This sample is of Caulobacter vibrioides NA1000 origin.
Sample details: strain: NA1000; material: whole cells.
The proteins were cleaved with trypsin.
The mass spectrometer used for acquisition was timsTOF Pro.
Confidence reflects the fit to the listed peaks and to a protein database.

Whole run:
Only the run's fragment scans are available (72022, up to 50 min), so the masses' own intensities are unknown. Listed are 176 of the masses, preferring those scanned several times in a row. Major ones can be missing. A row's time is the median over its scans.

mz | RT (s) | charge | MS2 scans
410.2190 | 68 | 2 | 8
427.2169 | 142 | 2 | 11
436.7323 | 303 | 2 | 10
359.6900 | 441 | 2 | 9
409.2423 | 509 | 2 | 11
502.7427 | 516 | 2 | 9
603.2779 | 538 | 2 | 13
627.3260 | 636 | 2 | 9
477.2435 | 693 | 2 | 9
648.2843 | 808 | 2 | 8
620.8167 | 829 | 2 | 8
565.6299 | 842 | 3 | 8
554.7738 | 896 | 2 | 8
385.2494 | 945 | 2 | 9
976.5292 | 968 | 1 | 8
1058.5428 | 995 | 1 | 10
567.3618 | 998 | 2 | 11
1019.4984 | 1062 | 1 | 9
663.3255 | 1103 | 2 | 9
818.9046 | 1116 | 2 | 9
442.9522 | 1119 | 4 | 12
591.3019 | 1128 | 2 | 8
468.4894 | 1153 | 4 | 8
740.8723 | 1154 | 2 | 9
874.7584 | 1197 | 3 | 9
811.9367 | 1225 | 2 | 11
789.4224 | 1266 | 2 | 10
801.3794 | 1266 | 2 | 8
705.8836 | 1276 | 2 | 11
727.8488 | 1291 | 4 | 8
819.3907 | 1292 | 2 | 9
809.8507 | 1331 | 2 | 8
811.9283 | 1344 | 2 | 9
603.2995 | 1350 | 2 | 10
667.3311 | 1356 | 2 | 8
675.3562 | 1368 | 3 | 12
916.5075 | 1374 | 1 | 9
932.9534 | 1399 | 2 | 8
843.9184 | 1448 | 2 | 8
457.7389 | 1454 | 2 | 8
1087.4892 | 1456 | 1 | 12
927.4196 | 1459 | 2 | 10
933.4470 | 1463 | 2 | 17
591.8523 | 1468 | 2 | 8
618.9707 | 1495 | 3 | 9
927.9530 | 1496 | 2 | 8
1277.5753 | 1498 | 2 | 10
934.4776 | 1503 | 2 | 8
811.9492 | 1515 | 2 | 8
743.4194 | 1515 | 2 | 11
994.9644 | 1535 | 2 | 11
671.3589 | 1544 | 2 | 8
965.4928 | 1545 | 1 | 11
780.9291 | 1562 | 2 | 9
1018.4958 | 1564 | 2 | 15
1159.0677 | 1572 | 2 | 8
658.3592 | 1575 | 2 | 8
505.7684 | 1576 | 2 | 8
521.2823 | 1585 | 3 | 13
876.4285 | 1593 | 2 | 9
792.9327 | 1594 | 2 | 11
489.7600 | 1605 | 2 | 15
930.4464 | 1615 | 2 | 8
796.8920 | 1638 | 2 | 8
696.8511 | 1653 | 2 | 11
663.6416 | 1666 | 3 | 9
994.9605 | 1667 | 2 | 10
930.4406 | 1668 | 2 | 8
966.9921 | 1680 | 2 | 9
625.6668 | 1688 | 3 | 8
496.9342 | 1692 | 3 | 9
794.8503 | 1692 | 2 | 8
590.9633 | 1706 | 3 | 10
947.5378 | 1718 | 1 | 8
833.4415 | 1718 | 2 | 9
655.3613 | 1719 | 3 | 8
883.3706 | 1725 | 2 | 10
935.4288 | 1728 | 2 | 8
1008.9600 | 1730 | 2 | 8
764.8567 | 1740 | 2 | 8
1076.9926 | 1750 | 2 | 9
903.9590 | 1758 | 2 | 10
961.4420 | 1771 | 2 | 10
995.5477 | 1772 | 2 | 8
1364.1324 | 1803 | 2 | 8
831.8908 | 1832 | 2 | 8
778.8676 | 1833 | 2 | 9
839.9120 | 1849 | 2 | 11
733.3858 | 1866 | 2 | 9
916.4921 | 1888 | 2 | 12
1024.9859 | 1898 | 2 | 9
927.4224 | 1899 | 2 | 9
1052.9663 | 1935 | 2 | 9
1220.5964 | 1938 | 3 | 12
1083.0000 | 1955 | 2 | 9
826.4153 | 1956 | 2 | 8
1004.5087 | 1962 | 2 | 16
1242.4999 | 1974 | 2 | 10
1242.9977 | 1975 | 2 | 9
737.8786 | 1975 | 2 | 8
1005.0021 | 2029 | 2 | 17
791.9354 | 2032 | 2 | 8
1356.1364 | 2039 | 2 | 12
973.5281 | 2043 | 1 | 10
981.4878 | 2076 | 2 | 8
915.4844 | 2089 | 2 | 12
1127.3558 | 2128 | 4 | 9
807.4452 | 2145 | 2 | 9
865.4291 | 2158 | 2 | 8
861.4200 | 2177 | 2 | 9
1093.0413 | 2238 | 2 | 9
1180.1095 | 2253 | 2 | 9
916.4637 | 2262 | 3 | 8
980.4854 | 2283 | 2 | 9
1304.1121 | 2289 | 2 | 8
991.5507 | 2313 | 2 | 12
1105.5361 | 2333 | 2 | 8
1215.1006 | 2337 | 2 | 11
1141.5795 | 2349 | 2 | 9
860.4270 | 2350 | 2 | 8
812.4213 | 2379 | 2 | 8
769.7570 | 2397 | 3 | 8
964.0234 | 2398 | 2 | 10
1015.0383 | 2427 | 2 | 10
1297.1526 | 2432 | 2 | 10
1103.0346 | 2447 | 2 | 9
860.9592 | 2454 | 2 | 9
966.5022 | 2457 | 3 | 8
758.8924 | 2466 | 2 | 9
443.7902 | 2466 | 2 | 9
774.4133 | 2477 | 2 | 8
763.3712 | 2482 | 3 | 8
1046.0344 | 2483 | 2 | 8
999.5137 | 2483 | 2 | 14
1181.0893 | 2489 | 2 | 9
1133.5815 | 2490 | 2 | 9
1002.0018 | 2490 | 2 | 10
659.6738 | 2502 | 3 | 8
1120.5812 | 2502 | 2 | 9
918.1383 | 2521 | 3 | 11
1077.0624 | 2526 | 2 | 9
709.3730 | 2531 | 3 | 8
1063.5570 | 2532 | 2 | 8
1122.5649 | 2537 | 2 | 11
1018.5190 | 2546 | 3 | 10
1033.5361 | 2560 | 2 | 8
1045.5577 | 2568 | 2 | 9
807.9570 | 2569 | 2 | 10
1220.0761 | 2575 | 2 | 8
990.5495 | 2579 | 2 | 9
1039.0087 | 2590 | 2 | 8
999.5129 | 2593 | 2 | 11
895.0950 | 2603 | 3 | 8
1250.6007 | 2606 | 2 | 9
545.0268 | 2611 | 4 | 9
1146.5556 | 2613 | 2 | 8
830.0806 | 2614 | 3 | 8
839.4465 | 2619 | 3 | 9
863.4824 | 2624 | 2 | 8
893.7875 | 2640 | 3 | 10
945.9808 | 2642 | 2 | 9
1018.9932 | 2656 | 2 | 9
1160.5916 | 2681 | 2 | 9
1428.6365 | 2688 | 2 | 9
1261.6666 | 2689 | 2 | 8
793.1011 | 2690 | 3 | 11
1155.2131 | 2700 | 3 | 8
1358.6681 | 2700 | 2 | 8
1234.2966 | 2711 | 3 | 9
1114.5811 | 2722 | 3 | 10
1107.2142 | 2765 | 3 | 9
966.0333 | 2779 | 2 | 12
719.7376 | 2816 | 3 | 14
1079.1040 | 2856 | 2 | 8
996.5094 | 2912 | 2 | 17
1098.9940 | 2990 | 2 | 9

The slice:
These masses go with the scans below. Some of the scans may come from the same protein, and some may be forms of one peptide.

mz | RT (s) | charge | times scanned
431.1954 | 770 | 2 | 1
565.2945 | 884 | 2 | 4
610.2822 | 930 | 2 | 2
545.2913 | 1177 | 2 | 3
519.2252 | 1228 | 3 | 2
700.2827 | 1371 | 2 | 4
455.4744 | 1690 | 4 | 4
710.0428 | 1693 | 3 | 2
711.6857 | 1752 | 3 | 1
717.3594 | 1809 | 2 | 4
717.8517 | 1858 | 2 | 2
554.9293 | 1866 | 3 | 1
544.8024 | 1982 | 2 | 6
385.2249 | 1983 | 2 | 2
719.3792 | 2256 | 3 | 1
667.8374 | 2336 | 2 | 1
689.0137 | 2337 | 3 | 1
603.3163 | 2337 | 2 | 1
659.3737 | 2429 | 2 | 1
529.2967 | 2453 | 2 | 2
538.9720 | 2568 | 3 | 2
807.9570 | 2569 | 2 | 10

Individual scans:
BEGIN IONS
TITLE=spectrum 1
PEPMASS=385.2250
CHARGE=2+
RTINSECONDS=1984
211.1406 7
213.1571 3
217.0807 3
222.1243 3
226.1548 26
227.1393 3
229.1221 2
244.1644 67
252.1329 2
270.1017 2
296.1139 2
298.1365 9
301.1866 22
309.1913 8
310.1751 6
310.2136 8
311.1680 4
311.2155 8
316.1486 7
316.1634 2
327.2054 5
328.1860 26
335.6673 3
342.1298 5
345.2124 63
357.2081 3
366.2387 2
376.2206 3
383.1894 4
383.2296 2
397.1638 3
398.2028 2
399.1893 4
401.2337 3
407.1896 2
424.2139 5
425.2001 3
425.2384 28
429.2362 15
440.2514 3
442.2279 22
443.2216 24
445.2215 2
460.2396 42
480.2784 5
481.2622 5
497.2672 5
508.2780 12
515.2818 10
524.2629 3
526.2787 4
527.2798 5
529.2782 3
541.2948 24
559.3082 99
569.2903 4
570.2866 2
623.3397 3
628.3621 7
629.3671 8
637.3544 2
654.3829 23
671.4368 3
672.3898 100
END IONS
Match: PLVDTPK (99%)
Source protein: TonB-dependent receptor (CCNA_00028, A0A0H3C5S7)
What each peak is:
- 244.1644: y2+ +PK
- 345.2124: y3+ +T
- 460.2396: y4+ +D
- 559.3082: y5+ +V
- 672.3898: y6+ +L
- 211.1406: b2+ +PL
- 310.2136: b3+ +V
- 425.2384: b4+ +D
- 526.2787: b5+ +T
- 623.3397: b6+ +P
- 226.1548: y2-H2O+
- 227.1393: y2-NH3+
- 327.2054: y3-H2O+
- 328.1860: y3-NH3+
- 442.2279: y4-H2O+
- 541.2948: y5-H2O+
- 654.3829: y6-H2O+
- 508.2780: b5-H2O+
- 376.2206: precursor-H2O++
- 213.1571: internal-LV
- 217.0807: internal-DT
- 298.1365: internal-VDT-H2O
- 316.1486: internal-VDT
- 429.2362: internal-LVDT

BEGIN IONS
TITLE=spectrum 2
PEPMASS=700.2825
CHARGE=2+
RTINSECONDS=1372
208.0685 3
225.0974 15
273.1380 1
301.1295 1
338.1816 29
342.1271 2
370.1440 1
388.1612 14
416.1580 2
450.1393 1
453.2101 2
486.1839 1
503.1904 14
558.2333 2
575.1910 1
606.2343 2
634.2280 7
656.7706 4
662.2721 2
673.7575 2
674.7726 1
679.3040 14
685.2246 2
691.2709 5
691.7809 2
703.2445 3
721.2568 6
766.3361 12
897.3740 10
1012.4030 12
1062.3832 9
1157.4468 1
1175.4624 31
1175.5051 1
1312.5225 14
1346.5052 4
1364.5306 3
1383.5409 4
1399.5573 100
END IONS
Match: SHYDMSPEDYR (99%)
Source protein: ROS/MUCR transcriptional regulator (CCNA_01418, A0A0H3C7B0)
What each peak is:
- 338.1816: y2+ +YR
- 453.2101: y3+ +D
- 679.3040: y5+ +PE
- 766.3361: y6+ +S
- 897.3740: y7+ +M
- 1012.4030: y8+ +D
- 1175.4624: y9+ +Y
- 1312.5225: y10+ +H
- 656.7706: y10++
- 225.0974: b2+ +SH
- 388.1612: b3+ +Y
- 503.1904: b4+ +D
- 634.2280: b5+ +M
- 721.2568: b6+ +S
- 1062.3832: b9+ +PED
- 662.2721: y5-NH3+
- 1157.4468: y9-H2O+
- 703.2445: b6-H2O+
- 606.2343: a5+
- 691.2709: precursor-H2O++
- 1399.5573: precursor+
- 301.1295: internal-HY
- 342.1271: internal-PED
- 416.1580: internal-HYD

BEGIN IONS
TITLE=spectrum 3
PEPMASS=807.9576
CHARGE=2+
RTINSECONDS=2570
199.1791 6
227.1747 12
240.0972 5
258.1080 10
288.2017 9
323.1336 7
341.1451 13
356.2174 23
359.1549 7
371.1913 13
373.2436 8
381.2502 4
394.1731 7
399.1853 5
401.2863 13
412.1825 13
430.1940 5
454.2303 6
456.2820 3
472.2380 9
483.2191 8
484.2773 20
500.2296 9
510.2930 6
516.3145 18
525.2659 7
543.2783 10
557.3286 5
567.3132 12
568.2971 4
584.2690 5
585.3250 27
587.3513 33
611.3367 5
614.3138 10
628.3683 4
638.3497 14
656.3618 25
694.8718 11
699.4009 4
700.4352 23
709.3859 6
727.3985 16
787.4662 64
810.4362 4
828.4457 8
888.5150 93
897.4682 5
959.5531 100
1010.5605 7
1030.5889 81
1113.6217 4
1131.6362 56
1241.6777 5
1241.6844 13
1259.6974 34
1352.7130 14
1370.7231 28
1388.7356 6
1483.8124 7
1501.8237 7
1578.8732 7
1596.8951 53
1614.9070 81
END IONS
Match: IIEQTAATSLADILR (99%)
Source protein: TonB-dependent receptor (CCNA_00028, A0A0H3C5S7)
What each peak is:
- 288.2017: y2+ +LR
- 401.2863: y3+ +I
- 516.3145: y4+ +D
- 587.3513: y5+ +A
- 700.4352: y6+ +L
- 787.4662: y7+ +S
- 888.5150: y8+ +T
- 959.5531: y9+ +A
- 1030.5889: y10+ +A
- 1131.6362: y11+ +T
- 1259.6974: y12+ +Q
- 1388.7356: y13+ +E
- 694.8718: y13++
- 1501.8237: y14+ +I
- 227.1747: b2+ +II
- 356.2174: b3+ +E
- 484.2773: b4+ +Q
- 585.3250: b5+ +T
- 656.3618: b6+ +A
- 727.3985: b7+ +A
- 828.4457: b8+ +T
- 1113.6217: y11-H2O+
- 1241.6844: y12-H2O+
- 1370.7231: y13-H2O+
- 1483.8124: y14-H2O+
- 567.3132: b5-H2O+
- 568.2971: b5-NH3+
- 638.3497: b6-H2O+
- 709.3859: b7-H2O+
- 810.4362: b8-H2O+
- 897.4682: b9-H2O+
- 1010.5605: b10-H2O+
- 199.1791: a2+
- 456.2820: a4+
- 557.3286: a5+
- 628.3683: a6+
- 699.4009: a7+
- 1614.9070: precursor+
- 240.0972: internal-EQ-H2O
- 258.1080: internal-EQ
- 341.1451: internal-EQT-H2O
- 359.1549: internal-EQT
- 371.1913: internal-IEQ
- 430.1940: internal-EQTA
- 472.2380: internal-IEQT

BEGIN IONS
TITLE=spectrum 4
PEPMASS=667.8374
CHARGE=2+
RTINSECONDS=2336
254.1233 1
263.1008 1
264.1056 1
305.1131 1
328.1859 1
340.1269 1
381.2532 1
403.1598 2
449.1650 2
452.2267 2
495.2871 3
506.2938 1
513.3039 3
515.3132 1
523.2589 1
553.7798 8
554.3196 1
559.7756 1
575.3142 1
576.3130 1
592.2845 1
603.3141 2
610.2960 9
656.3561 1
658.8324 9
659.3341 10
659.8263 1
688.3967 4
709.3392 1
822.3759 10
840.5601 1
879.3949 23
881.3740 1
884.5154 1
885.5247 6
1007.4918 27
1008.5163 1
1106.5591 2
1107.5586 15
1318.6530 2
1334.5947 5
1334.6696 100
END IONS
Match: EVVKGPDSAYGGR (99%)
Source protein: TonB-dependent receptor (CCNA_00028, A0A0H3C5S7)
What each peak is:
- 452.2267: y4+
- 523.2589: y5+ +A
- 610.2960: y6+ +S
- 822.3759: y8+ +PD
- 879.3949: y9+ +G
- 1007.4918: y10+ +K
- 1106.5591: y11+ +V
- 553.7798: y11++
- 603.3141: y12++ +V
- 328.1859: b3+ +EVV
- 513.3039: b5+ +KG
- 592.2845: y6-H2O+
- 495.2871: b5-H2O+
- 658.8324: precursor-H2O++
- 659.3341: precursor-NH3++
- 1334.6696: precursor+

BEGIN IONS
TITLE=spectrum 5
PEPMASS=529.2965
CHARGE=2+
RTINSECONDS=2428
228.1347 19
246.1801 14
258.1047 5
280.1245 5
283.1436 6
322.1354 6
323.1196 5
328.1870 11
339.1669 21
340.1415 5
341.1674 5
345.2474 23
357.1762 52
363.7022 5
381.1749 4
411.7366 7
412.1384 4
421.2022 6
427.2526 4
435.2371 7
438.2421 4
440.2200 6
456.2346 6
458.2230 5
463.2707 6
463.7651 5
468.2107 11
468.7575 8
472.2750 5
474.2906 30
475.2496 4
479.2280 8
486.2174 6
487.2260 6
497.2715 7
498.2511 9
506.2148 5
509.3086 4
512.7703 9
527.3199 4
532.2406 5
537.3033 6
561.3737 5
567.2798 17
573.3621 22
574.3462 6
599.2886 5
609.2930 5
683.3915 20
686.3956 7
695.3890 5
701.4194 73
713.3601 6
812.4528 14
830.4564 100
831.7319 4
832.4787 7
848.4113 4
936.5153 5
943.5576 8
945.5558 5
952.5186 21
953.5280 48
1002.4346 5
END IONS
Match: NLEQVEVVK (99%)
Source protein: TonB-dependent receptor (CCNA_00028, A0A0H3C5S7)
What each peak is:
- 246.1801: y2+ +VK
- 345.2474: y3+ +V
- 474.2906: y4+ +E
- 573.3621: y5+ +V
- 701.4194: y6+ +Q
- 830.4564: y7+ +E
- 943.5576: y8+ +L
- 472.2750: y8++
- 228.1347: b2+ +NL
- 357.1762: b3+ +E
- 713.3601: b6+ +QVE
- 812.4528: y7-H2O+
- 463.2707: y8-H2O++
- 463.7651: y8-NH3++
- 339.1669: b3-H2O+
- 468.2107: b4-NH3+
- 567.2798: b5-NH3+
- 328.1870: internal-VEV
- 427.2526: internal-VEVV
- 486.2174: internal-EQVE

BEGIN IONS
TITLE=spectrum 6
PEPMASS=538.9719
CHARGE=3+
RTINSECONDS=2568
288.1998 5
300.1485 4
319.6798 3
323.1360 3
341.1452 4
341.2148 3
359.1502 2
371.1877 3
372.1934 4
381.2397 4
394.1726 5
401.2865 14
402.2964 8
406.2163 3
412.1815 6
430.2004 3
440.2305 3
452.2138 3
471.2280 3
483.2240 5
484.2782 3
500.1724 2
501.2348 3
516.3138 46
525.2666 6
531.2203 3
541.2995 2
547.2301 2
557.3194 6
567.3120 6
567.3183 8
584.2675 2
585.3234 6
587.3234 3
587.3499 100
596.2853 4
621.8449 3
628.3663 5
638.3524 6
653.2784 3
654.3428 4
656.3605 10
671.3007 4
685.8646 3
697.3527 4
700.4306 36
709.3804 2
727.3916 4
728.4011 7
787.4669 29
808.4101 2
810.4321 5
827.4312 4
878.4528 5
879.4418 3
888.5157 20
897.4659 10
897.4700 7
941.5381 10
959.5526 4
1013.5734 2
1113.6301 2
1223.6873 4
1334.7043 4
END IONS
Same neutral mass as scan 3, in a different charge state and at about the same time. Shared peaks include that scan's y2+, y3+, y4+, y5+, y6+, y7+, y8+ and y9+.
Match: IIEQTAATSLADILR (99%)
Source protein: TonB-dependent receptor (CCNA_00028, A0A0H3C5S7)
What each peak is:
- 288.1998: y2+ +LR
- 401.2865: y3+ +I
- 516.3138: y4+ +D
- 587.3499: y5+ +A
- 700.4306: y6+ +L
- 787.4669: y7+ +S
- 888.5157: y8+ +T
- 959.5526: y9+ +A
- 484.2782: b4+
- 585.3234: b5+ +T
- 656.3605: b6+ +A
- 727.3916: b7+ +A
- 941.5381: y9-H2O+
- 1113.6301: y11-H2O+
- 557.3194: y11-H2O++
- 685.8646: y13-H2O++
- 567.3120: b5-H2O+
- 638.3524: b6-H2O+
- 709.3804: b7-H2O+
- 810.4321: b8-H2O+
- 897.4659: b9-H2O+
- 628.3663: a6+

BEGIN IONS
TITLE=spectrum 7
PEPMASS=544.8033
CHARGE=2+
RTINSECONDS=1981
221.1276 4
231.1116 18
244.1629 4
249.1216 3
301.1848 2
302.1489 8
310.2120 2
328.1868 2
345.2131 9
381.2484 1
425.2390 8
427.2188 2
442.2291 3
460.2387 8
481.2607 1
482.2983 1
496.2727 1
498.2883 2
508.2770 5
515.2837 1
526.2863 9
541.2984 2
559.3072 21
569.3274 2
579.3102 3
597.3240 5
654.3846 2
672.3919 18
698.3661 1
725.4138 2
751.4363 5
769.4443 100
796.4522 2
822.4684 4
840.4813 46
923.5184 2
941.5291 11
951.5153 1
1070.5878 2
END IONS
Relative to scan 1, the neutral mass is about 319.16 Da heavier. The peaks in common include that scan's y2+, y3+, y4+, y5+ and y6+.
Match: FTAPLVDTPK (99%)
Source protein: TonB-dependent receptor (CCNA_00028, A0A0H3C5S7)
What each peak is:
- 244.1629: y2+ +PK
- 345.2131: y3+ +T
- 460.2387: y4+ +D
- 559.3072: y5+ +V
- 672.3919: y6+ +L
- 769.4443: y7+ +P
- 840.4813: y8+ +A
- 941.5291: y9+ +T
- 249.1216: b2+ +FT
- 328.1868: y3-NH3+
- 442.2291: y4-H2O+
- 541.2984: y5-H2O+
- 654.3846: y6-H2O+
- 751.4363: y7-H2O+
- 822.4684: y8-H2O+
- 923.5184: y9-H2O+
- 231.1116: b2-H2O+
- 302.1489: b3-H2O+
- 221.1276: a2+
- 310.2120: internal-PLV
- 381.2484: internal-APLV
- 425.2390: internal-PLVD
- 526.2863: internal-PLVDT

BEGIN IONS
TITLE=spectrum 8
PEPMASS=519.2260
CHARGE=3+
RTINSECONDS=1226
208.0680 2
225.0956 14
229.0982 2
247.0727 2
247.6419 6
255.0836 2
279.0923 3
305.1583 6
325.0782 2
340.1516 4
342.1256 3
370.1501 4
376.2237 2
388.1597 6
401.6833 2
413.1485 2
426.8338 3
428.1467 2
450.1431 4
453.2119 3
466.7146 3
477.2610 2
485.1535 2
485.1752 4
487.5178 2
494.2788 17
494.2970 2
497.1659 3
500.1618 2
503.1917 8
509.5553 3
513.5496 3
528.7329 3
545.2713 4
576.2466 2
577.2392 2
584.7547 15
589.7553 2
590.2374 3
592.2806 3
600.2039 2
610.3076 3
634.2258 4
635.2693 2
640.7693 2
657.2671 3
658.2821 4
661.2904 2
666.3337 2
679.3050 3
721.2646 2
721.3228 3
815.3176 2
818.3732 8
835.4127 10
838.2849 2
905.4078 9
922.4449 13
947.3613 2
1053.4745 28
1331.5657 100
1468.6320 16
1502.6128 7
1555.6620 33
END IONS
Relative to scan 2, this peptide measures about 156.11 Da heavier. The peaks in common include scan 2's b2+, b3+, b4+, b5+ and b6+. Shifted by that mass: scan 2's y2+ to 494.2788 (y3+ here), y5+ to 835.4127 (y6+ here), y6+ to 922.4449 (y7+ here), y7+ to 1053.4745 (y8+ here), y9+ to 1331.5657 (y10+ here).
Match: SHYDMSPEDYRR (99%)
Source protein: ROS/MUCR transcriptional regulator (CCNA_01418, A0A0H3C7B0)
What each peak is:
- 494.2788: y3+ +YRR
- 247.6419: y3++
- 305.1583: y4++ +D
- 835.4127: y6+ +PE
- 922.4449: y7+ +S
- 1053.4745: y8+ +M
- 584.7547: y9++ +D
- 1331.5657: y10+ +Y
- 1468.6320: y11+ +H
- 225.0956: b2+ +SH
- 388.1597: b3+ +Y
- 503.1917: b4+ +D
- 634.2258: b5+ +M
- 721.2646: b6+ +S
- 947.3613: b8+ +PE
- 477.2610: y3-NH3+
- 592.2806: y4-NH3+
- 721.3228: y5-NH3+
- 818.3732: y6-NH3+
- 905.4078: y7-NH3+
- 453.2119: y7-NH3++
- 576.2466: y9-NH3++
- 370.1501: b3-H2O+
- 485.1752: b4-H2O+
- 513.5496: precursor-NH3+++
- 1555.6620: precursor+
- 247.0727: internal-DM
- 497.1659: internal-YDMS
- 661.2904: internal-PEDYR

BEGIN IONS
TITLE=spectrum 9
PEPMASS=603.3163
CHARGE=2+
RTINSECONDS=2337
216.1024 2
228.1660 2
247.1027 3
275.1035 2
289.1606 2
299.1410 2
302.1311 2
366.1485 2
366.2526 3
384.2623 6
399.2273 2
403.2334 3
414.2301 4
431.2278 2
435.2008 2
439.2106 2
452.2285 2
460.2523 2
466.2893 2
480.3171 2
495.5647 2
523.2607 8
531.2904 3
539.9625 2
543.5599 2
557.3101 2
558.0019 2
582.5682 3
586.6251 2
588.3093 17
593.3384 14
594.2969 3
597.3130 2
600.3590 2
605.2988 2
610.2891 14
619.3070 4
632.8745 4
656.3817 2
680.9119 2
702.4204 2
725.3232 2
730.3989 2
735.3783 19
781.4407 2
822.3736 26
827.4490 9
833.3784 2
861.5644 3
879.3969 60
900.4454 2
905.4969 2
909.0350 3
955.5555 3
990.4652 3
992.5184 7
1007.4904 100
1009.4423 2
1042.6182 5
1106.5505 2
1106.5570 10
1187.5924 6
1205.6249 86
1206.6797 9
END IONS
Against scan 4, the neutral mass is about 129.04 Da lighter. The peaks in common include scan 4's y4+, y5+, y6+, y8+, y9+, y10+ and y11+. Shifted by that mass: scan 4's b5+ to 384.2623 (b4+ here).
Match: VVKGPDSAYGGR (99%)
Source protein: TonB-dependent receptor (CCNA_00028, A0A0H3C5S7)
What each peak is:
- 289.1606: y3+ +GGR
- 452.2285: y4+ +Y
- 523.2607: y5+ +A
- 610.2891: y6+ +S
- 725.3232: y7+ +D
- 822.3736: y8+ +P
- 879.3969: y9+ +G
- 1007.4904: y10+ +K
- 1106.5570: y11+ +V
- 384.2623: b4+
- 435.2008: y4-NH3+
- 990.4652: y10-NH3+
- 366.2526: b4-H2O+
- 900.4454: b9-NH3+
- 1205.6249: precursor+

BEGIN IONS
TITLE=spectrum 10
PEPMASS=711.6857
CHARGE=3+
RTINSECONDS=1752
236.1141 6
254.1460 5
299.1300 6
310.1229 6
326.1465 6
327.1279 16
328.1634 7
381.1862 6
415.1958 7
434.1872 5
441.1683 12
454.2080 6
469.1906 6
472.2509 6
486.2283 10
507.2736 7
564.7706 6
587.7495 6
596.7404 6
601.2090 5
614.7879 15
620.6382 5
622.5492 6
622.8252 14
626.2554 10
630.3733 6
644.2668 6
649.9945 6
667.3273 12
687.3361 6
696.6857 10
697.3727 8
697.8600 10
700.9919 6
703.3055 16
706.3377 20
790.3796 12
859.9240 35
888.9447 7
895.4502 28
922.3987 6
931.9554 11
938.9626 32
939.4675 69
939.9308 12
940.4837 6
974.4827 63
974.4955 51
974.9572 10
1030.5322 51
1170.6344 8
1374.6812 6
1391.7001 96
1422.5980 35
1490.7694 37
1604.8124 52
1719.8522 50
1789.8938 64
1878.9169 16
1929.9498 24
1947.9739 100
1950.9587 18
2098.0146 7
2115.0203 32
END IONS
Match: GQASANNVFVDGVRDSGGQVR (90%)
Source protein: TonB-dependent receptor (CCNA_00028, A0A0H3C5S7)
What each peak is:
- 1030.5322: y10+
- 622.8252: y12++ +VD
- 1391.7001: y13+ +F
- 1490.7694: y14+ +V
- 1604.8124: y15+ +N
- 859.9240: y16++ +N
- 1789.8938: y17+ +A
- 895.4502: y17++
- 938.9626: y18++ +S
- 1947.9739: y19+ +A
- 974.4827: y19++
- 649.9945: y19+++
- 415.1958: b5+
- 564.7706: y11-NH3++
- 1374.6812: y13-NH3+
- 1929.9498: y19-H2O+
- 326.1465: b4-H2O+
- 327.1279: b4-NH3+
- 626.2554: b7-NH3+
- 328.1634: internal-NNV
- 939.4675: y18++ iso1

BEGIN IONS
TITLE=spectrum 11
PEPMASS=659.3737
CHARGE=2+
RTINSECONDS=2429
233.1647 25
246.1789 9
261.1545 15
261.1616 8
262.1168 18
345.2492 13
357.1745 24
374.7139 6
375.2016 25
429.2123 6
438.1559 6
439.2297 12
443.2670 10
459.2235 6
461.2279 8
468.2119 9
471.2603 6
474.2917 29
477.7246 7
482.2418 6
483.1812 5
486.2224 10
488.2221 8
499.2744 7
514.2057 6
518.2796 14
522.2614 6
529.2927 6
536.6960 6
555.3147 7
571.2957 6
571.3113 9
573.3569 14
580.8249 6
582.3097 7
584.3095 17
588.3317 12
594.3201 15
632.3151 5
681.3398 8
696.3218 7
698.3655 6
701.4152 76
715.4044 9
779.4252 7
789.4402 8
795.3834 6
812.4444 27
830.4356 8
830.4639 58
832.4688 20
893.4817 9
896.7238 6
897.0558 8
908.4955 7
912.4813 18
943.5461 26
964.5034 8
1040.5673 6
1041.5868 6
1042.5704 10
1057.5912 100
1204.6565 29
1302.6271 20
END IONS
Relative to scan 5, the neutral mass is about 260.15 Da heavier. The peaks in common include that scan's y2+, y3+, y4+, y5+, y6+, y7+ and y8+.
Match: IFNLEQVEVVK (99%)
Source protein: TonB-dependent receptor (CCNA_00028, A0A0H3C5S7)
What each peak is:
- 246.1789: y2+ +VK
- 345.2492: y3+ +V
- 474.2917: y4+ +E
- 573.3569: y5+ +V
- 701.4152: y6+ +Q
- 830.4639: y7+ +E
- 943.5461: y8+ +L
- 1057.5912: y9+ +N
- 529.2927: y9++
- 1204.6565: y10+ +F
- 261.1616: b2+ +IF
- 375.2016: b3+ +N
- 812.4444: y7-H2O+
- 1040.5673: y9-NH3+
- 594.3201: y10-NH3++
- 471.2603: b4-NH3+
- 233.1647: a2+
- 262.1168: internal-FN
- 357.1745: internal-NLE
- 486.2224: internal-EQVE

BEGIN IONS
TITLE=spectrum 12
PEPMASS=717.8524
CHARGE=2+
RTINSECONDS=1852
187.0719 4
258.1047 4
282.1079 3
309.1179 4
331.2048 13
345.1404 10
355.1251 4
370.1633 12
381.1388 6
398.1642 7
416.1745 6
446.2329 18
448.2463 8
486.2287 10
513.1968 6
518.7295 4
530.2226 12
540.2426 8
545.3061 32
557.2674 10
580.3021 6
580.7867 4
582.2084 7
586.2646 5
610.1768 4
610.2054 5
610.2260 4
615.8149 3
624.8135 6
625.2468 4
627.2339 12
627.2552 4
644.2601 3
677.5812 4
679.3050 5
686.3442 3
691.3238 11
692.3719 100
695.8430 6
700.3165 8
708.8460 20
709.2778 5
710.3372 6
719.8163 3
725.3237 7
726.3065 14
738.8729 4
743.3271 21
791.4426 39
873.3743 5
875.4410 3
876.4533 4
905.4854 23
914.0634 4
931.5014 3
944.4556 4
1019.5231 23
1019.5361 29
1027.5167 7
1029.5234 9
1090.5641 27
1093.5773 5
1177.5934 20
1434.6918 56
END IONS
Match: GQ[+0.9840]ASANNVFVDGVR (99%)
Source protein: TonB-dependent receptor (CCNA_00028, A0A0H3C5S7)
What each peak is:
- 331.2048: y3+ +GVR
- 446.2329: y4+ +D
- 545.3061: y5+ +V
- 692.3719: y6+ +F
- 791.4426: y7+ +V
- 905.4854: y8+ +N
- 1019.5231: y9+ +N
- 1090.5641: y10+ +A
- 1177.5934: y11+ +S
- 624.8135: y12++ +A
- 187.0719: b2+ +GQ[+0.9840]
- 258.1047: b3+ +A
- 345.1404: b4+ +S
- 416.1745: b5+ +A
- 530.2226: b6+ +N
- 644.2601: b7+ +N
- 743.3271: b8+ +V
- 580.3021: y11-H2O++
- 580.7867: y11-NH3++
- 615.8149: y12-H2O++
- 398.1642: b5-H2O+
- 513.1968: b6-NH3+
- 627.2339: b7-NH3+
- 725.3237: b8-H2O+
- 726.3065: b8-NH3+
- 873.3743: b9-NH3+
- 708.8460: precursor-H2O++
- 1434.6918: precursor+

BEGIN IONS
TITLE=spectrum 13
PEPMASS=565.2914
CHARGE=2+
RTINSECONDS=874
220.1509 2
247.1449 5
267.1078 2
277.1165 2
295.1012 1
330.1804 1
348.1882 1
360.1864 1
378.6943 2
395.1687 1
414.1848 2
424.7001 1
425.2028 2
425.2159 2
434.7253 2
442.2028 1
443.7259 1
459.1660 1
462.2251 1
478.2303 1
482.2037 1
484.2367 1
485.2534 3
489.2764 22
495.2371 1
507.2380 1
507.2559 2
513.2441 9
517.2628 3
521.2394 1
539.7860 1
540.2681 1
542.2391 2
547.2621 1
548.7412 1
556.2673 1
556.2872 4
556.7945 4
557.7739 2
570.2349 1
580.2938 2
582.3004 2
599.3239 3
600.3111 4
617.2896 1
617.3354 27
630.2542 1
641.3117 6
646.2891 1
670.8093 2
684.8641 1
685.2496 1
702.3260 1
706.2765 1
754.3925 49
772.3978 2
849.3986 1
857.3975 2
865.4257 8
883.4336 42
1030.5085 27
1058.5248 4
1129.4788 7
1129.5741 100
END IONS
Match: VFEHQSQVR (99%)
Source protein: GIY-YIG endonuclease domain protein (CCNA_00744, A0A0H3C5G0)
What each peak is:
- 489.2764: y4+
- 617.3354: y5+ +Q
- 754.3925: y6+ +H
- 883.4336: y7+ +E
- 1030.5085: y8+ +F
- 247.1449: b2+ +VF
- 513.2441: b4+ +EH
- 641.3117: b5+ +Q
- 478.2303: b8++ +SQV
- 599.3239: y5-H2O+
- 600.3111: y5-NH3+
- 865.4257: y7-H2O+
- 507.2380: y8-NH3++
- 495.2371: b4-H2O+
- 348.1882: a3+
- 556.2872: precursor-H2O++
- 1129.5741: precursor+
- 267.1078: internal-EH
- 277.1165: internal-FE
- 395.1687: internal-EHQ

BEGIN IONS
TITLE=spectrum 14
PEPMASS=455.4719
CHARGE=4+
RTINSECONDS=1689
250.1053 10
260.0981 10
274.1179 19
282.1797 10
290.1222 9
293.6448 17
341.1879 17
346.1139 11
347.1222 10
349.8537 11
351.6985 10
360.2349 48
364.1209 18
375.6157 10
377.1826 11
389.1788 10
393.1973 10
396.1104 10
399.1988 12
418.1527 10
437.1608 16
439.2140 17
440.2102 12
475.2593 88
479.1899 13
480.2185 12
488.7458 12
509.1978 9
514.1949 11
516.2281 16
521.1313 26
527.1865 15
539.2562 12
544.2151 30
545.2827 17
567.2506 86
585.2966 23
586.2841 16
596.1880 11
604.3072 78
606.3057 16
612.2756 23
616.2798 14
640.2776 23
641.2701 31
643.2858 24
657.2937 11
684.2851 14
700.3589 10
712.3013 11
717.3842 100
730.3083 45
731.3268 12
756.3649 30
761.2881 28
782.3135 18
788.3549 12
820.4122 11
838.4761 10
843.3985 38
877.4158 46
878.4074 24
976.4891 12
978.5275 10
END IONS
Match: SVQHDYIVC[+57.0215]LEDGKR (90%)
Source protein: ROS/MUCR transcriptional regulator (CCNA_01418, A0A0H3C7B0)
What each peak is:
- 360.2349: y3+ +GKR
- 475.2593: y4+ +D
- 604.3072: y5+ +E
- 717.3842: y6+ +L
- 877.4158: y7+ +C[+57.0215]
- 439.2140: y7++
- 976.4891: y8+ +V
- 488.7458: y8++
- 545.2827: y9++ +I
- 567.2506: b5+
- 730.3083: b6+ +Y
- 843.3985: b7+ +I
- 586.2841: y5-H2O+
- 700.3589: y6-NH3+
- 712.3013: b6-H2O+
- 539.2562: a5+
- 480.2185: internal-VQHD
- 544.2151: internal-QHDY

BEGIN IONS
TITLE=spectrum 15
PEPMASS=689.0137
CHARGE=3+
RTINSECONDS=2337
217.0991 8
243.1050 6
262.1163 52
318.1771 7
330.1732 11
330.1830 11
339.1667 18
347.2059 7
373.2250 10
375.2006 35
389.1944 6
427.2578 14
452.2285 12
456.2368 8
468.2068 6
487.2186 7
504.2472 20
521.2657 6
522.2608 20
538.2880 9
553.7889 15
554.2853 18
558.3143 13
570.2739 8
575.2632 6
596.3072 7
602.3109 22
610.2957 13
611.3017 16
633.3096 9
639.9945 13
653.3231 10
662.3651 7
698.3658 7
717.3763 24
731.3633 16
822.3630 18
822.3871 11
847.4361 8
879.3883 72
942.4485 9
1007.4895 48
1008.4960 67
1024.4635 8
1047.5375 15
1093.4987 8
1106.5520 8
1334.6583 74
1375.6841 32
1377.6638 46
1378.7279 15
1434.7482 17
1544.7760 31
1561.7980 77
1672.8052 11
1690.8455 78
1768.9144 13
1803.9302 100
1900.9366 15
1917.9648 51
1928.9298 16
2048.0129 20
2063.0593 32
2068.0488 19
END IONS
Compared with scan 4, this peptide measures about 730.36 Da heavier. Shared peaks include scan 4's y4+, y6+, y8+, y9+, y10+, y11+ and y11++.
Match: FNLEQVEVVKGPDSAYGGR (99%)
Source protein: TonB-dependent receptor (CCNA_00028, A0A0H3C5S7)
What each peak is:
- 452.2285: y4+
- 610.2957: y6+ +SA
- 822.3630: y8+ +PD
- 879.3883: y9+ +G
- 1007.4895: y10+ +K
- 1106.5520: y11+ +V
- 553.7889: y11++
- 1334.6583: y13+ +EV
- 717.3763: y14++ +V
- 1561.7980: y15+ +Q
- 1690.8455: y16+ +E
- 1803.9302: y17+ +L
- 1917.9648: y18+ +N
- 639.9945: y18+++
- 262.1163: b2+ +FN
- 375.2006: b3+ +L
- 504.2472: b4+ +E
- 731.3633: b6+ +QV
- 1544.7760: y15-NH3+
- 1672.8052: y16-H2O+
- 1900.9366: y18-NH3+
- 487.2186: b4-NH3+
- 942.4485: b8-NH3+
- 347.2059: a3+
- 427.2578: internal-VEVV
- 554.2853: y11++ iso1

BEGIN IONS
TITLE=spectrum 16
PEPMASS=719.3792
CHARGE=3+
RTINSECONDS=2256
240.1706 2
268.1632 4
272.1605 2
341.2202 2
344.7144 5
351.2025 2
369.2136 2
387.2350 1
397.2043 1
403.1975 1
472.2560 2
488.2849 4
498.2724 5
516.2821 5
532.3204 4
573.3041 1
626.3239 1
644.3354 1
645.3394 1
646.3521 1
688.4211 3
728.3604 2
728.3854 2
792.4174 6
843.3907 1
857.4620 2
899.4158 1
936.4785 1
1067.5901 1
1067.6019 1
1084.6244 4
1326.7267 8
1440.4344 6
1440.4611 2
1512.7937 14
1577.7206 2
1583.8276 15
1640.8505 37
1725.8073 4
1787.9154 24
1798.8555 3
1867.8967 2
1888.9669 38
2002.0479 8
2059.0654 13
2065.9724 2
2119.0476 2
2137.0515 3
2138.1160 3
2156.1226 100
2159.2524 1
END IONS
Match: PGITFGAGEGGQPLADRPFIR (99%)
Source protein: TonB-dependent receptor (CCNA_00028, A0A0H3C5S7)
What each peak is:
- 532.3204: y4+
- 688.4211: y5+ +R
- 344.7144: y5++
- 1084.6244: y9+
- 1326.7267: y12+ +GGQ
- 728.3854: y13++ +E
- 1512.7937: y14+ +G
- 1583.8276: y15+ +A
- 792.4174: y15++
- 1640.8505: y16+ +G
- 1787.9154: y17+ +F
- 1888.9669: y18+ +T
- 2002.0479: y19+ +I
- 2059.0654: y20+ +G
- 268.1632: b3+ +PGI
- 369.2136: b4+ +T
- 516.2821: b5+ +F
- 573.3041: b6+ +G
- 644.3354: b7+ +A
- 857.4620: y7-NH3+
- 1067.6019: y9-NH3+
- 936.4785: y18-NH3++
- 351.2025: b4-H2O+
- 498.2724: b5-H2O+
- 626.3239: b7-H2O+
- 240.1706: a3+
- 341.2202: a4+
- 488.2849: a5+
- 2156.1226: precursor+
- 272.1605: internal-GIT
- 397.2043: internal-PLAD

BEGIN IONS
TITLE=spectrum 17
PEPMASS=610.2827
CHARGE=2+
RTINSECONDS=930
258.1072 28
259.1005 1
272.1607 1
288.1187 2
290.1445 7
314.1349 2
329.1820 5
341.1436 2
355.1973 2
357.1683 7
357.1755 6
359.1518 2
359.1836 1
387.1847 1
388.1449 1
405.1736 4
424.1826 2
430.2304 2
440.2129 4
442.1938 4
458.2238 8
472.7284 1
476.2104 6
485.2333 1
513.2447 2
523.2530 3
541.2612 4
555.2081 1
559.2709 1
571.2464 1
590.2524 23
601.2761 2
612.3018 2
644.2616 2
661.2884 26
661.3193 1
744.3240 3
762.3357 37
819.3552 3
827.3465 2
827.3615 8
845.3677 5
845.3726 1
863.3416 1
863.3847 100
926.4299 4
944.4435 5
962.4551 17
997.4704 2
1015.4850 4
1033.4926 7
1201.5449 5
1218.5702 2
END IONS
Match: DAAVTTANADDR (99%)
Source protein: TonB-dependent receptor (CCNA_00028, A0A0H3C5S7)
What each peak is:
- 290.1445: y2+ +DR
- 405.1736: y3+ +D
- 476.2104: y4+ +A
- 590.2524: y5+ +N
- 661.2884: y6+ +A
- 762.3357: y7+ +T
- 863.3847: y8+ +T
- 962.4551: y9+ +V
- 1033.4926: y10+ +A
- 258.1072: b3+ +DAA
- 357.1755: b4+ +V
- 458.2238: b5+ +T
- 559.2709: b6+ +T
- 388.1449: y3-NH3+
- 644.2616: y6-NH3+
- 744.3240: y7-H2O+
- 845.3726: y8-H2O+
- 944.4435: y9-H2O+
- 472.7284: y9-H2O++
- 1015.4850: y10-H2O+
- 440.2129: b5-H2O+
- 541.2612: b6-H2O+
- 612.3018: b7-H2O+
- 329.1820: a4+
- 430.2304: a5+
- 601.2761: precursor-H2O++
- 272.1607: internal-AVT

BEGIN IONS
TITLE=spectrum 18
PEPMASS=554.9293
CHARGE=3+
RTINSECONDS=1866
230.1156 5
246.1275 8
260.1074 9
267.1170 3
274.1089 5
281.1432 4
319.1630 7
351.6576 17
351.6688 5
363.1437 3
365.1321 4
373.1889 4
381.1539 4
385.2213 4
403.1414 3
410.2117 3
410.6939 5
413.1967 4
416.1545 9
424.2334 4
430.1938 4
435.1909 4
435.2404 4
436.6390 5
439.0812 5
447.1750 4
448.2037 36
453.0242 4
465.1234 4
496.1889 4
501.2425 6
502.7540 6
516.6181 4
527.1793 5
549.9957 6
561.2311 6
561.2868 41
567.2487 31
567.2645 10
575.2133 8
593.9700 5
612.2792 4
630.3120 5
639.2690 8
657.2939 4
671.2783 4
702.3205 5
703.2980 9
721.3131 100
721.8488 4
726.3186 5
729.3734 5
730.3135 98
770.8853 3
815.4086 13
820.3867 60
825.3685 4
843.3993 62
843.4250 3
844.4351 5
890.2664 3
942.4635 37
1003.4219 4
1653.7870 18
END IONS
Against scan 14, this peptide measures about 156.09 Da lighter. Recurring here: that scan's b5+, b6+ and b7+. Moved by the same mass: that scan's y4+ to 319.1630 (y3+ here), y5+ to 448.2037 (y4+ here), y6+ to 561.2868 (y5+ here), y7+ to 721.3131 (y6+ here), y8+ to 820.3867 (y7+ here).
Match: SVQHDYIVC[+57.0215]LEDGK (99%)
Source protein: ROS/MUCR transcriptional regulator (CCNA_01418, A0A0H3C7B0)
What each peak is:
- 319.1630: y3+ +DGK
- 448.2037: y4+ +E
- 561.2868: y5+ +L
- 281.1432: y5++
- 721.3131: y6+ +C[+57.0215]
- 820.3867: y7+ +V
- 410.6939: y7++
- 567.2487: b5+
- 730.3135: b6+ +Y
- 843.3993: b7+ +I
- 942.4635: b8+ +V
- 430.1938: y4-H2O+
- 703.2980: y6-H2O+
- 435.1909: b4-NH3+
- 413.1967: b7-H2O++
- 702.3205: a6+
- 260.1074: internal-VC[+57.0215]
- 373.1889: internal-IVC[+57.0215]
- 381.1539: internal-QHD
- 416.1545: internal-HDY

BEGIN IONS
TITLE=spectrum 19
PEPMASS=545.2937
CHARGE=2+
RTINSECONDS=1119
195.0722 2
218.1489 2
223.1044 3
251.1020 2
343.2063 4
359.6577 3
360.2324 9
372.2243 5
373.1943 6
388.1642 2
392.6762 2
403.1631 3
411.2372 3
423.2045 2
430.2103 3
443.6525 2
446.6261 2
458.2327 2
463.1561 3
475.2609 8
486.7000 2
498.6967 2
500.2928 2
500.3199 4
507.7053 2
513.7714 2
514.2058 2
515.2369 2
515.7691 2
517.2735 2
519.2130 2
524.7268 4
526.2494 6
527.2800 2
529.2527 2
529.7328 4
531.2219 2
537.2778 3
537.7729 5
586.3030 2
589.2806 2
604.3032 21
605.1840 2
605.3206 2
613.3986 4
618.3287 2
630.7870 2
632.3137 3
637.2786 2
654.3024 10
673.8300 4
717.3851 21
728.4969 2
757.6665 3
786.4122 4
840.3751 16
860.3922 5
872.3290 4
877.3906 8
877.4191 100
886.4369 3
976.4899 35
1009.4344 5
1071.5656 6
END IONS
Compared with scan 14, this peptide measures about 729.29 Da lighter. Recurring here: that scan's y3+, y4+, y5+, y6+, y7+ and y8+.
Match: IVC[+57.0215]LEDGKR (90%)
Source protein: ROS/MUCR transcriptional regulator (CCNA_01418, A0A0H3C7B0)
What each peak is:
- 360.2324: y3+ +GKR
- 475.2609: y4+ +D
- 604.3032: y5+ +E
- 717.3851: y6+ +L
- 877.4191: y7+ +C[+57.0215]
- 976.4899: y8+ +V
- 373.1943: b3+ +IVC[+57.0215]
- 458.2327: b8++
- 343.2063: y3-NH3+
- 860.3922: y7-NH3+
- 430.2103: y7-H2O++
- 403.1631: internal-C[+57.0215]LE

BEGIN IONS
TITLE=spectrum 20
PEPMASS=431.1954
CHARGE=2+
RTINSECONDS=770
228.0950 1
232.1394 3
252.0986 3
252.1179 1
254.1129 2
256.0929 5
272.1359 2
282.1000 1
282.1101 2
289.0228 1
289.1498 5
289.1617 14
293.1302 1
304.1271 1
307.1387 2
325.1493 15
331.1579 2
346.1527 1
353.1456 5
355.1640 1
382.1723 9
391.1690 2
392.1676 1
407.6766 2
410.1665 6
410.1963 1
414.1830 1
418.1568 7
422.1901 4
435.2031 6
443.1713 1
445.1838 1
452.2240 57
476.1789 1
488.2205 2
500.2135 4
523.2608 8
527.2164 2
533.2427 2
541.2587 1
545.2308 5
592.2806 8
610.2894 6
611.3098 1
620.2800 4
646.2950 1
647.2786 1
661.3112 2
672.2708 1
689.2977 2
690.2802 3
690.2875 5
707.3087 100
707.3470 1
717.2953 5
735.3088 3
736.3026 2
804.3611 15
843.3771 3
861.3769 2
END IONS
Relative to scan 9, this peptide measures about 344.24 Da lighter. Shared peaks include scan 9's y3+, y4+, y5+ and y6+.
Match: GPD[-18.0106]SAYGGR (75%); else GPDS[-18.0106]AYGGR (15%)
Source protein: TonB-dependent receptor (CCNA_00028, A0A0H3C5S7)
What each peak is (best match):
- 232.1394: y2+ +GR
- 289.1617: y3+ +G
- 452.2240: y4+ +Y
- 523.2608: y5+ +A
- 610.2894: y6+ +S
- 707.3087: y7+ +D[-18.0106]
- 804.3611: y8+ +P
- 252.0986: b3+ +GPD[-18.0106]
- 410.1665: b5+ +SA
- 272.1359: y3-NH3+
- 592.2806: y6-H2O+
- 689.2977: y7-H2O+
- 690.2875: y7-NH3+
- 382.1723: a5+
- 422.1901: precursor-H2O++
- 861.3769: precursor+
- 256.0929: internal-D[-18.0106]SA
- 282.1101: internal-PD[-18.0106]S
- 353.1456: internal-PD[-18.0106]SA

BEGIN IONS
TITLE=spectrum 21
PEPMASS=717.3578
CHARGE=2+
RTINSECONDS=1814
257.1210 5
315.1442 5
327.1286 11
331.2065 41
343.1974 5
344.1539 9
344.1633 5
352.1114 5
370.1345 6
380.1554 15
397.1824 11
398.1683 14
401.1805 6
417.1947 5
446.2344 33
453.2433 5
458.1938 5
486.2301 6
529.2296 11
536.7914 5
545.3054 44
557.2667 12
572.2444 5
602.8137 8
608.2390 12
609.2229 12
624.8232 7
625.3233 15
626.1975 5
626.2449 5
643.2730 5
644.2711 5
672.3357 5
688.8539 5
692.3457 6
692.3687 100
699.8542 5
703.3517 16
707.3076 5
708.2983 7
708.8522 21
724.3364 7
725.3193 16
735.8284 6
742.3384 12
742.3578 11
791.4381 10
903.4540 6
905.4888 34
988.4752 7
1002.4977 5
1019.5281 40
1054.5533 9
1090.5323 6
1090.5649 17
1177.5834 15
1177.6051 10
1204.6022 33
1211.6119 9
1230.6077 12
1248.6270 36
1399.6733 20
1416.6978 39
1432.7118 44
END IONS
Compared with scan 12, the neutral mass is about 0.99 Da lighter. Shared peaks include scan 12's y5+, y6+, y7+, y8+, y9+, y10+, y11+ and y12++. Shifted by that mass: that scan's b3+ to 257.1210, b4+ to 344.1539, b6+ to 529.2296, b7+ to 643.2730, b8+ to 742.3384.
Match: GQASANNVFVDGVR (99%)
Source protein: TonB-dependent receptor (CCNA_00028, A0A0H3C5S7)
What each peak is:
- 331.2065: y3+ +GVR
- 446.2344: y4+ +D
- 545.3054: y5+ +V
- 692.3687: y6+ +F
- 791.4381: y7+ +V
- 905.4888: y8+ +N
- 453.2433: y8++
- 1019.5281: y9+ +N
- 1090.5649: y10+ +A
- 1177.6051: y11+ +S
- 1248.6270: y12+ +A
- 624.8232: y12++
- 688.8539: y13++ +Q
- 257.1210: b3+ +GQA
- 344.1539: b4+ +S
- 529.2296: b6+ +AN
- 643.2730: b7+ +N
- 742.3384: b8+ +V
- 988.4752: b10+ +FV
- 1002.4977: y9-NH3+
- 1230.6077: y12-H2O+
- 327.1286: b4-NH3+
- 397.1824: b5-H2O+
- 398.1683: b5-NH3+
- 626.2449: b7-NH3+
- 724.3364: b8-H2O+
- 725.3193: b8-NH3+
- 708.8522: precursor-NH3++

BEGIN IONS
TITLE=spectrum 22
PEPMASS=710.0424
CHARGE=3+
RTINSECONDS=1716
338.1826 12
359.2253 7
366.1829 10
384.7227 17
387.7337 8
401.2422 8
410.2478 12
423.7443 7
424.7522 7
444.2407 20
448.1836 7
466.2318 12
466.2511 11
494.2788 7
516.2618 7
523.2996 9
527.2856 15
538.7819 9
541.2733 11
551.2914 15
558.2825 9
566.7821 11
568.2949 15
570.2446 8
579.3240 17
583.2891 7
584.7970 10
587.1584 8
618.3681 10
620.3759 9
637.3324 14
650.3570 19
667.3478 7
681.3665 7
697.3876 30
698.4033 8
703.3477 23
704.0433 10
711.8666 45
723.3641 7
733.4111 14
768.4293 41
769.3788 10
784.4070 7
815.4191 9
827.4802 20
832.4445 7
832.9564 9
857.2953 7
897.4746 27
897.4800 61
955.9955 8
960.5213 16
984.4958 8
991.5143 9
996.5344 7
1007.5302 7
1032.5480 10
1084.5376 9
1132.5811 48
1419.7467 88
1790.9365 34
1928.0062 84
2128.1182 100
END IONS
Match: TVHGALAT[-18.0106]LNDGVEAPRPAEK (85%); else another sequence or form (15%)
Source protein: ROS/MUCR transcriptional regulator (CCNA_01418, A0A0H3C7B0)
What each peak is:
- 444.2407: y4+
- 697.3876: y6+ +PR
- 768.4293: y7+ +A
- 384.7227: y7++
- 897.4800: y8+ +E
- 996.5344: y9+ +V
- 527.2856: y10++ +G
- 584.7970: y11++ +D
- 1790.9365: y18+
- 1928.0062: y19+ +H
- 338.1826: b3+ +TVH
- 466.2318: b5+ +GA
- 579.3240: b6+ +L
- 650.3570: b7+ +A
- 733.4111: b8+ +T[-18.0106]
- 423.7443: b9++ +L
- 960.5213: b10+ +N
- 1132.5811: b12+ +DG
- 566.7821: b12++
- 991.5143: b20++
- 955.9955: y19-NH3++
- 558.2825: b12-NH3++
- 704.0433: precursor-H2O+++
- 2128.1182: precursor+
- 551.2914: internal-PRPAE

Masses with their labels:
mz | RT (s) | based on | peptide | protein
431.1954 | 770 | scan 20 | GPD[-18.0106]SAYGGR (site uncertain) | TonB-dependent receptor (A0A0H3C5S7)
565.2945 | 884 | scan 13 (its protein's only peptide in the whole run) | VFEHQSQVR | GIY-YIG endonuclease domain protein (A0A0H3C5G0) (rests on one peptide)
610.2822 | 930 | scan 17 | DAAVTTANADDR | TonB-dependent receptor (A0A0H3C5S7)
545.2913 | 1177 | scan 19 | IVC[+57.0215]LEDGKR | ROS/MUCR transcriptional regulator (A0A0H3C7B0)
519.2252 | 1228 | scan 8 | SHYDMSPEDYRR | ROS/MUCR transcriptional regulator (A0A0H3C7B0)
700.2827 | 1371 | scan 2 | SHYDMSPEDYR | ROS/MUCR transcriptional regulator (A0A0H3C7B0)
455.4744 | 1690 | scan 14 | SVQHDYIVC[+57.0215]LEDGKR | ROS/MUCR transcriptional regulator (A0A0H3C7B0)
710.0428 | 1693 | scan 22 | TVHGALAT[-18.0106]LNDGVEAPRPAEK | ROS/MUCR transcriptional regulator (A0A0H3C7B0)
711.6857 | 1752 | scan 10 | GQASANNVFVDGVRDSGGQVR | TonB-dependent receptor (A0A0H3C5S7)
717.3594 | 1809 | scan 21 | GQASANNVFVDGVR | TonB-dependent receptor (A0A0H3C5S7)
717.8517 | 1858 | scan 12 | GQ[+0.9840]ASANNVFVDGVR | TonB-dependent receptor (A0A0H3C5S7)
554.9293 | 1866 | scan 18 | SVQHDYIVC[+57.0215]LEDGK | ROS/MUCR transcriptional regulator (A0A0H3C7B0)
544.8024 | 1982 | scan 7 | FTAPLVDTPK | TonB-dependent receptor (A0A0H3C5S7)
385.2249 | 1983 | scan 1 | PLVDTPK | TonB-dependent receptor (A0A0H3C5S7)
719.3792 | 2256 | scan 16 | PGITFGAGEGGQPLADRPFIR | TonB-dependent receptor (A0A0H3C5S7)
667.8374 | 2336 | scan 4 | EVVKGPDSAYGGR | TonB-dependent receptor (A0A0H3C5S7)
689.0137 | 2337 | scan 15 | FNLEQVEVVKGPDSAYGGR | TonB-dependent receptor (A0A0H3C5S7)
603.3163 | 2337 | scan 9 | VVKGPDSAYGGR | TonB-dependent receptor (A0A0H3C5S7)
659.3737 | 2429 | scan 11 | IFNLEQVEVVK | TonB-dependent receptor (A0A0H3C5S7)
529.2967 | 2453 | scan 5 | NLEQVEVVK | TonB-dependent receptor (A0A0H3C5S7)
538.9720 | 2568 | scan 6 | IIEQTAATSLADILR | TonB-dependent receptor (A0A0H3C5S7)
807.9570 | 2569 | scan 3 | IIEQTAATSLADILR | TonB-dependent receptor (A0A0H3C5S7)

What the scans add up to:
- Scans 1, 3, 4, 5, 6, 7, 9, 10, 11, 12, 15, 16, 17, 20 and 21: 13 peptides of TonB-dependent receptor (CCNA_00028, A0A0H3C5S7). These scans cover residues 42-53, 73-82, 91-105, 108-149 and 151-170 of its 773 residues.
- Scans 2, 8, 14, 18, 19 and 22: 6 peptides of ROS/MUCR transcriptional regulator (CCNA_01418, A0A0H3C7B0). These scans cover residues 47-67, 77-91 and 101-112 of its 148 residues.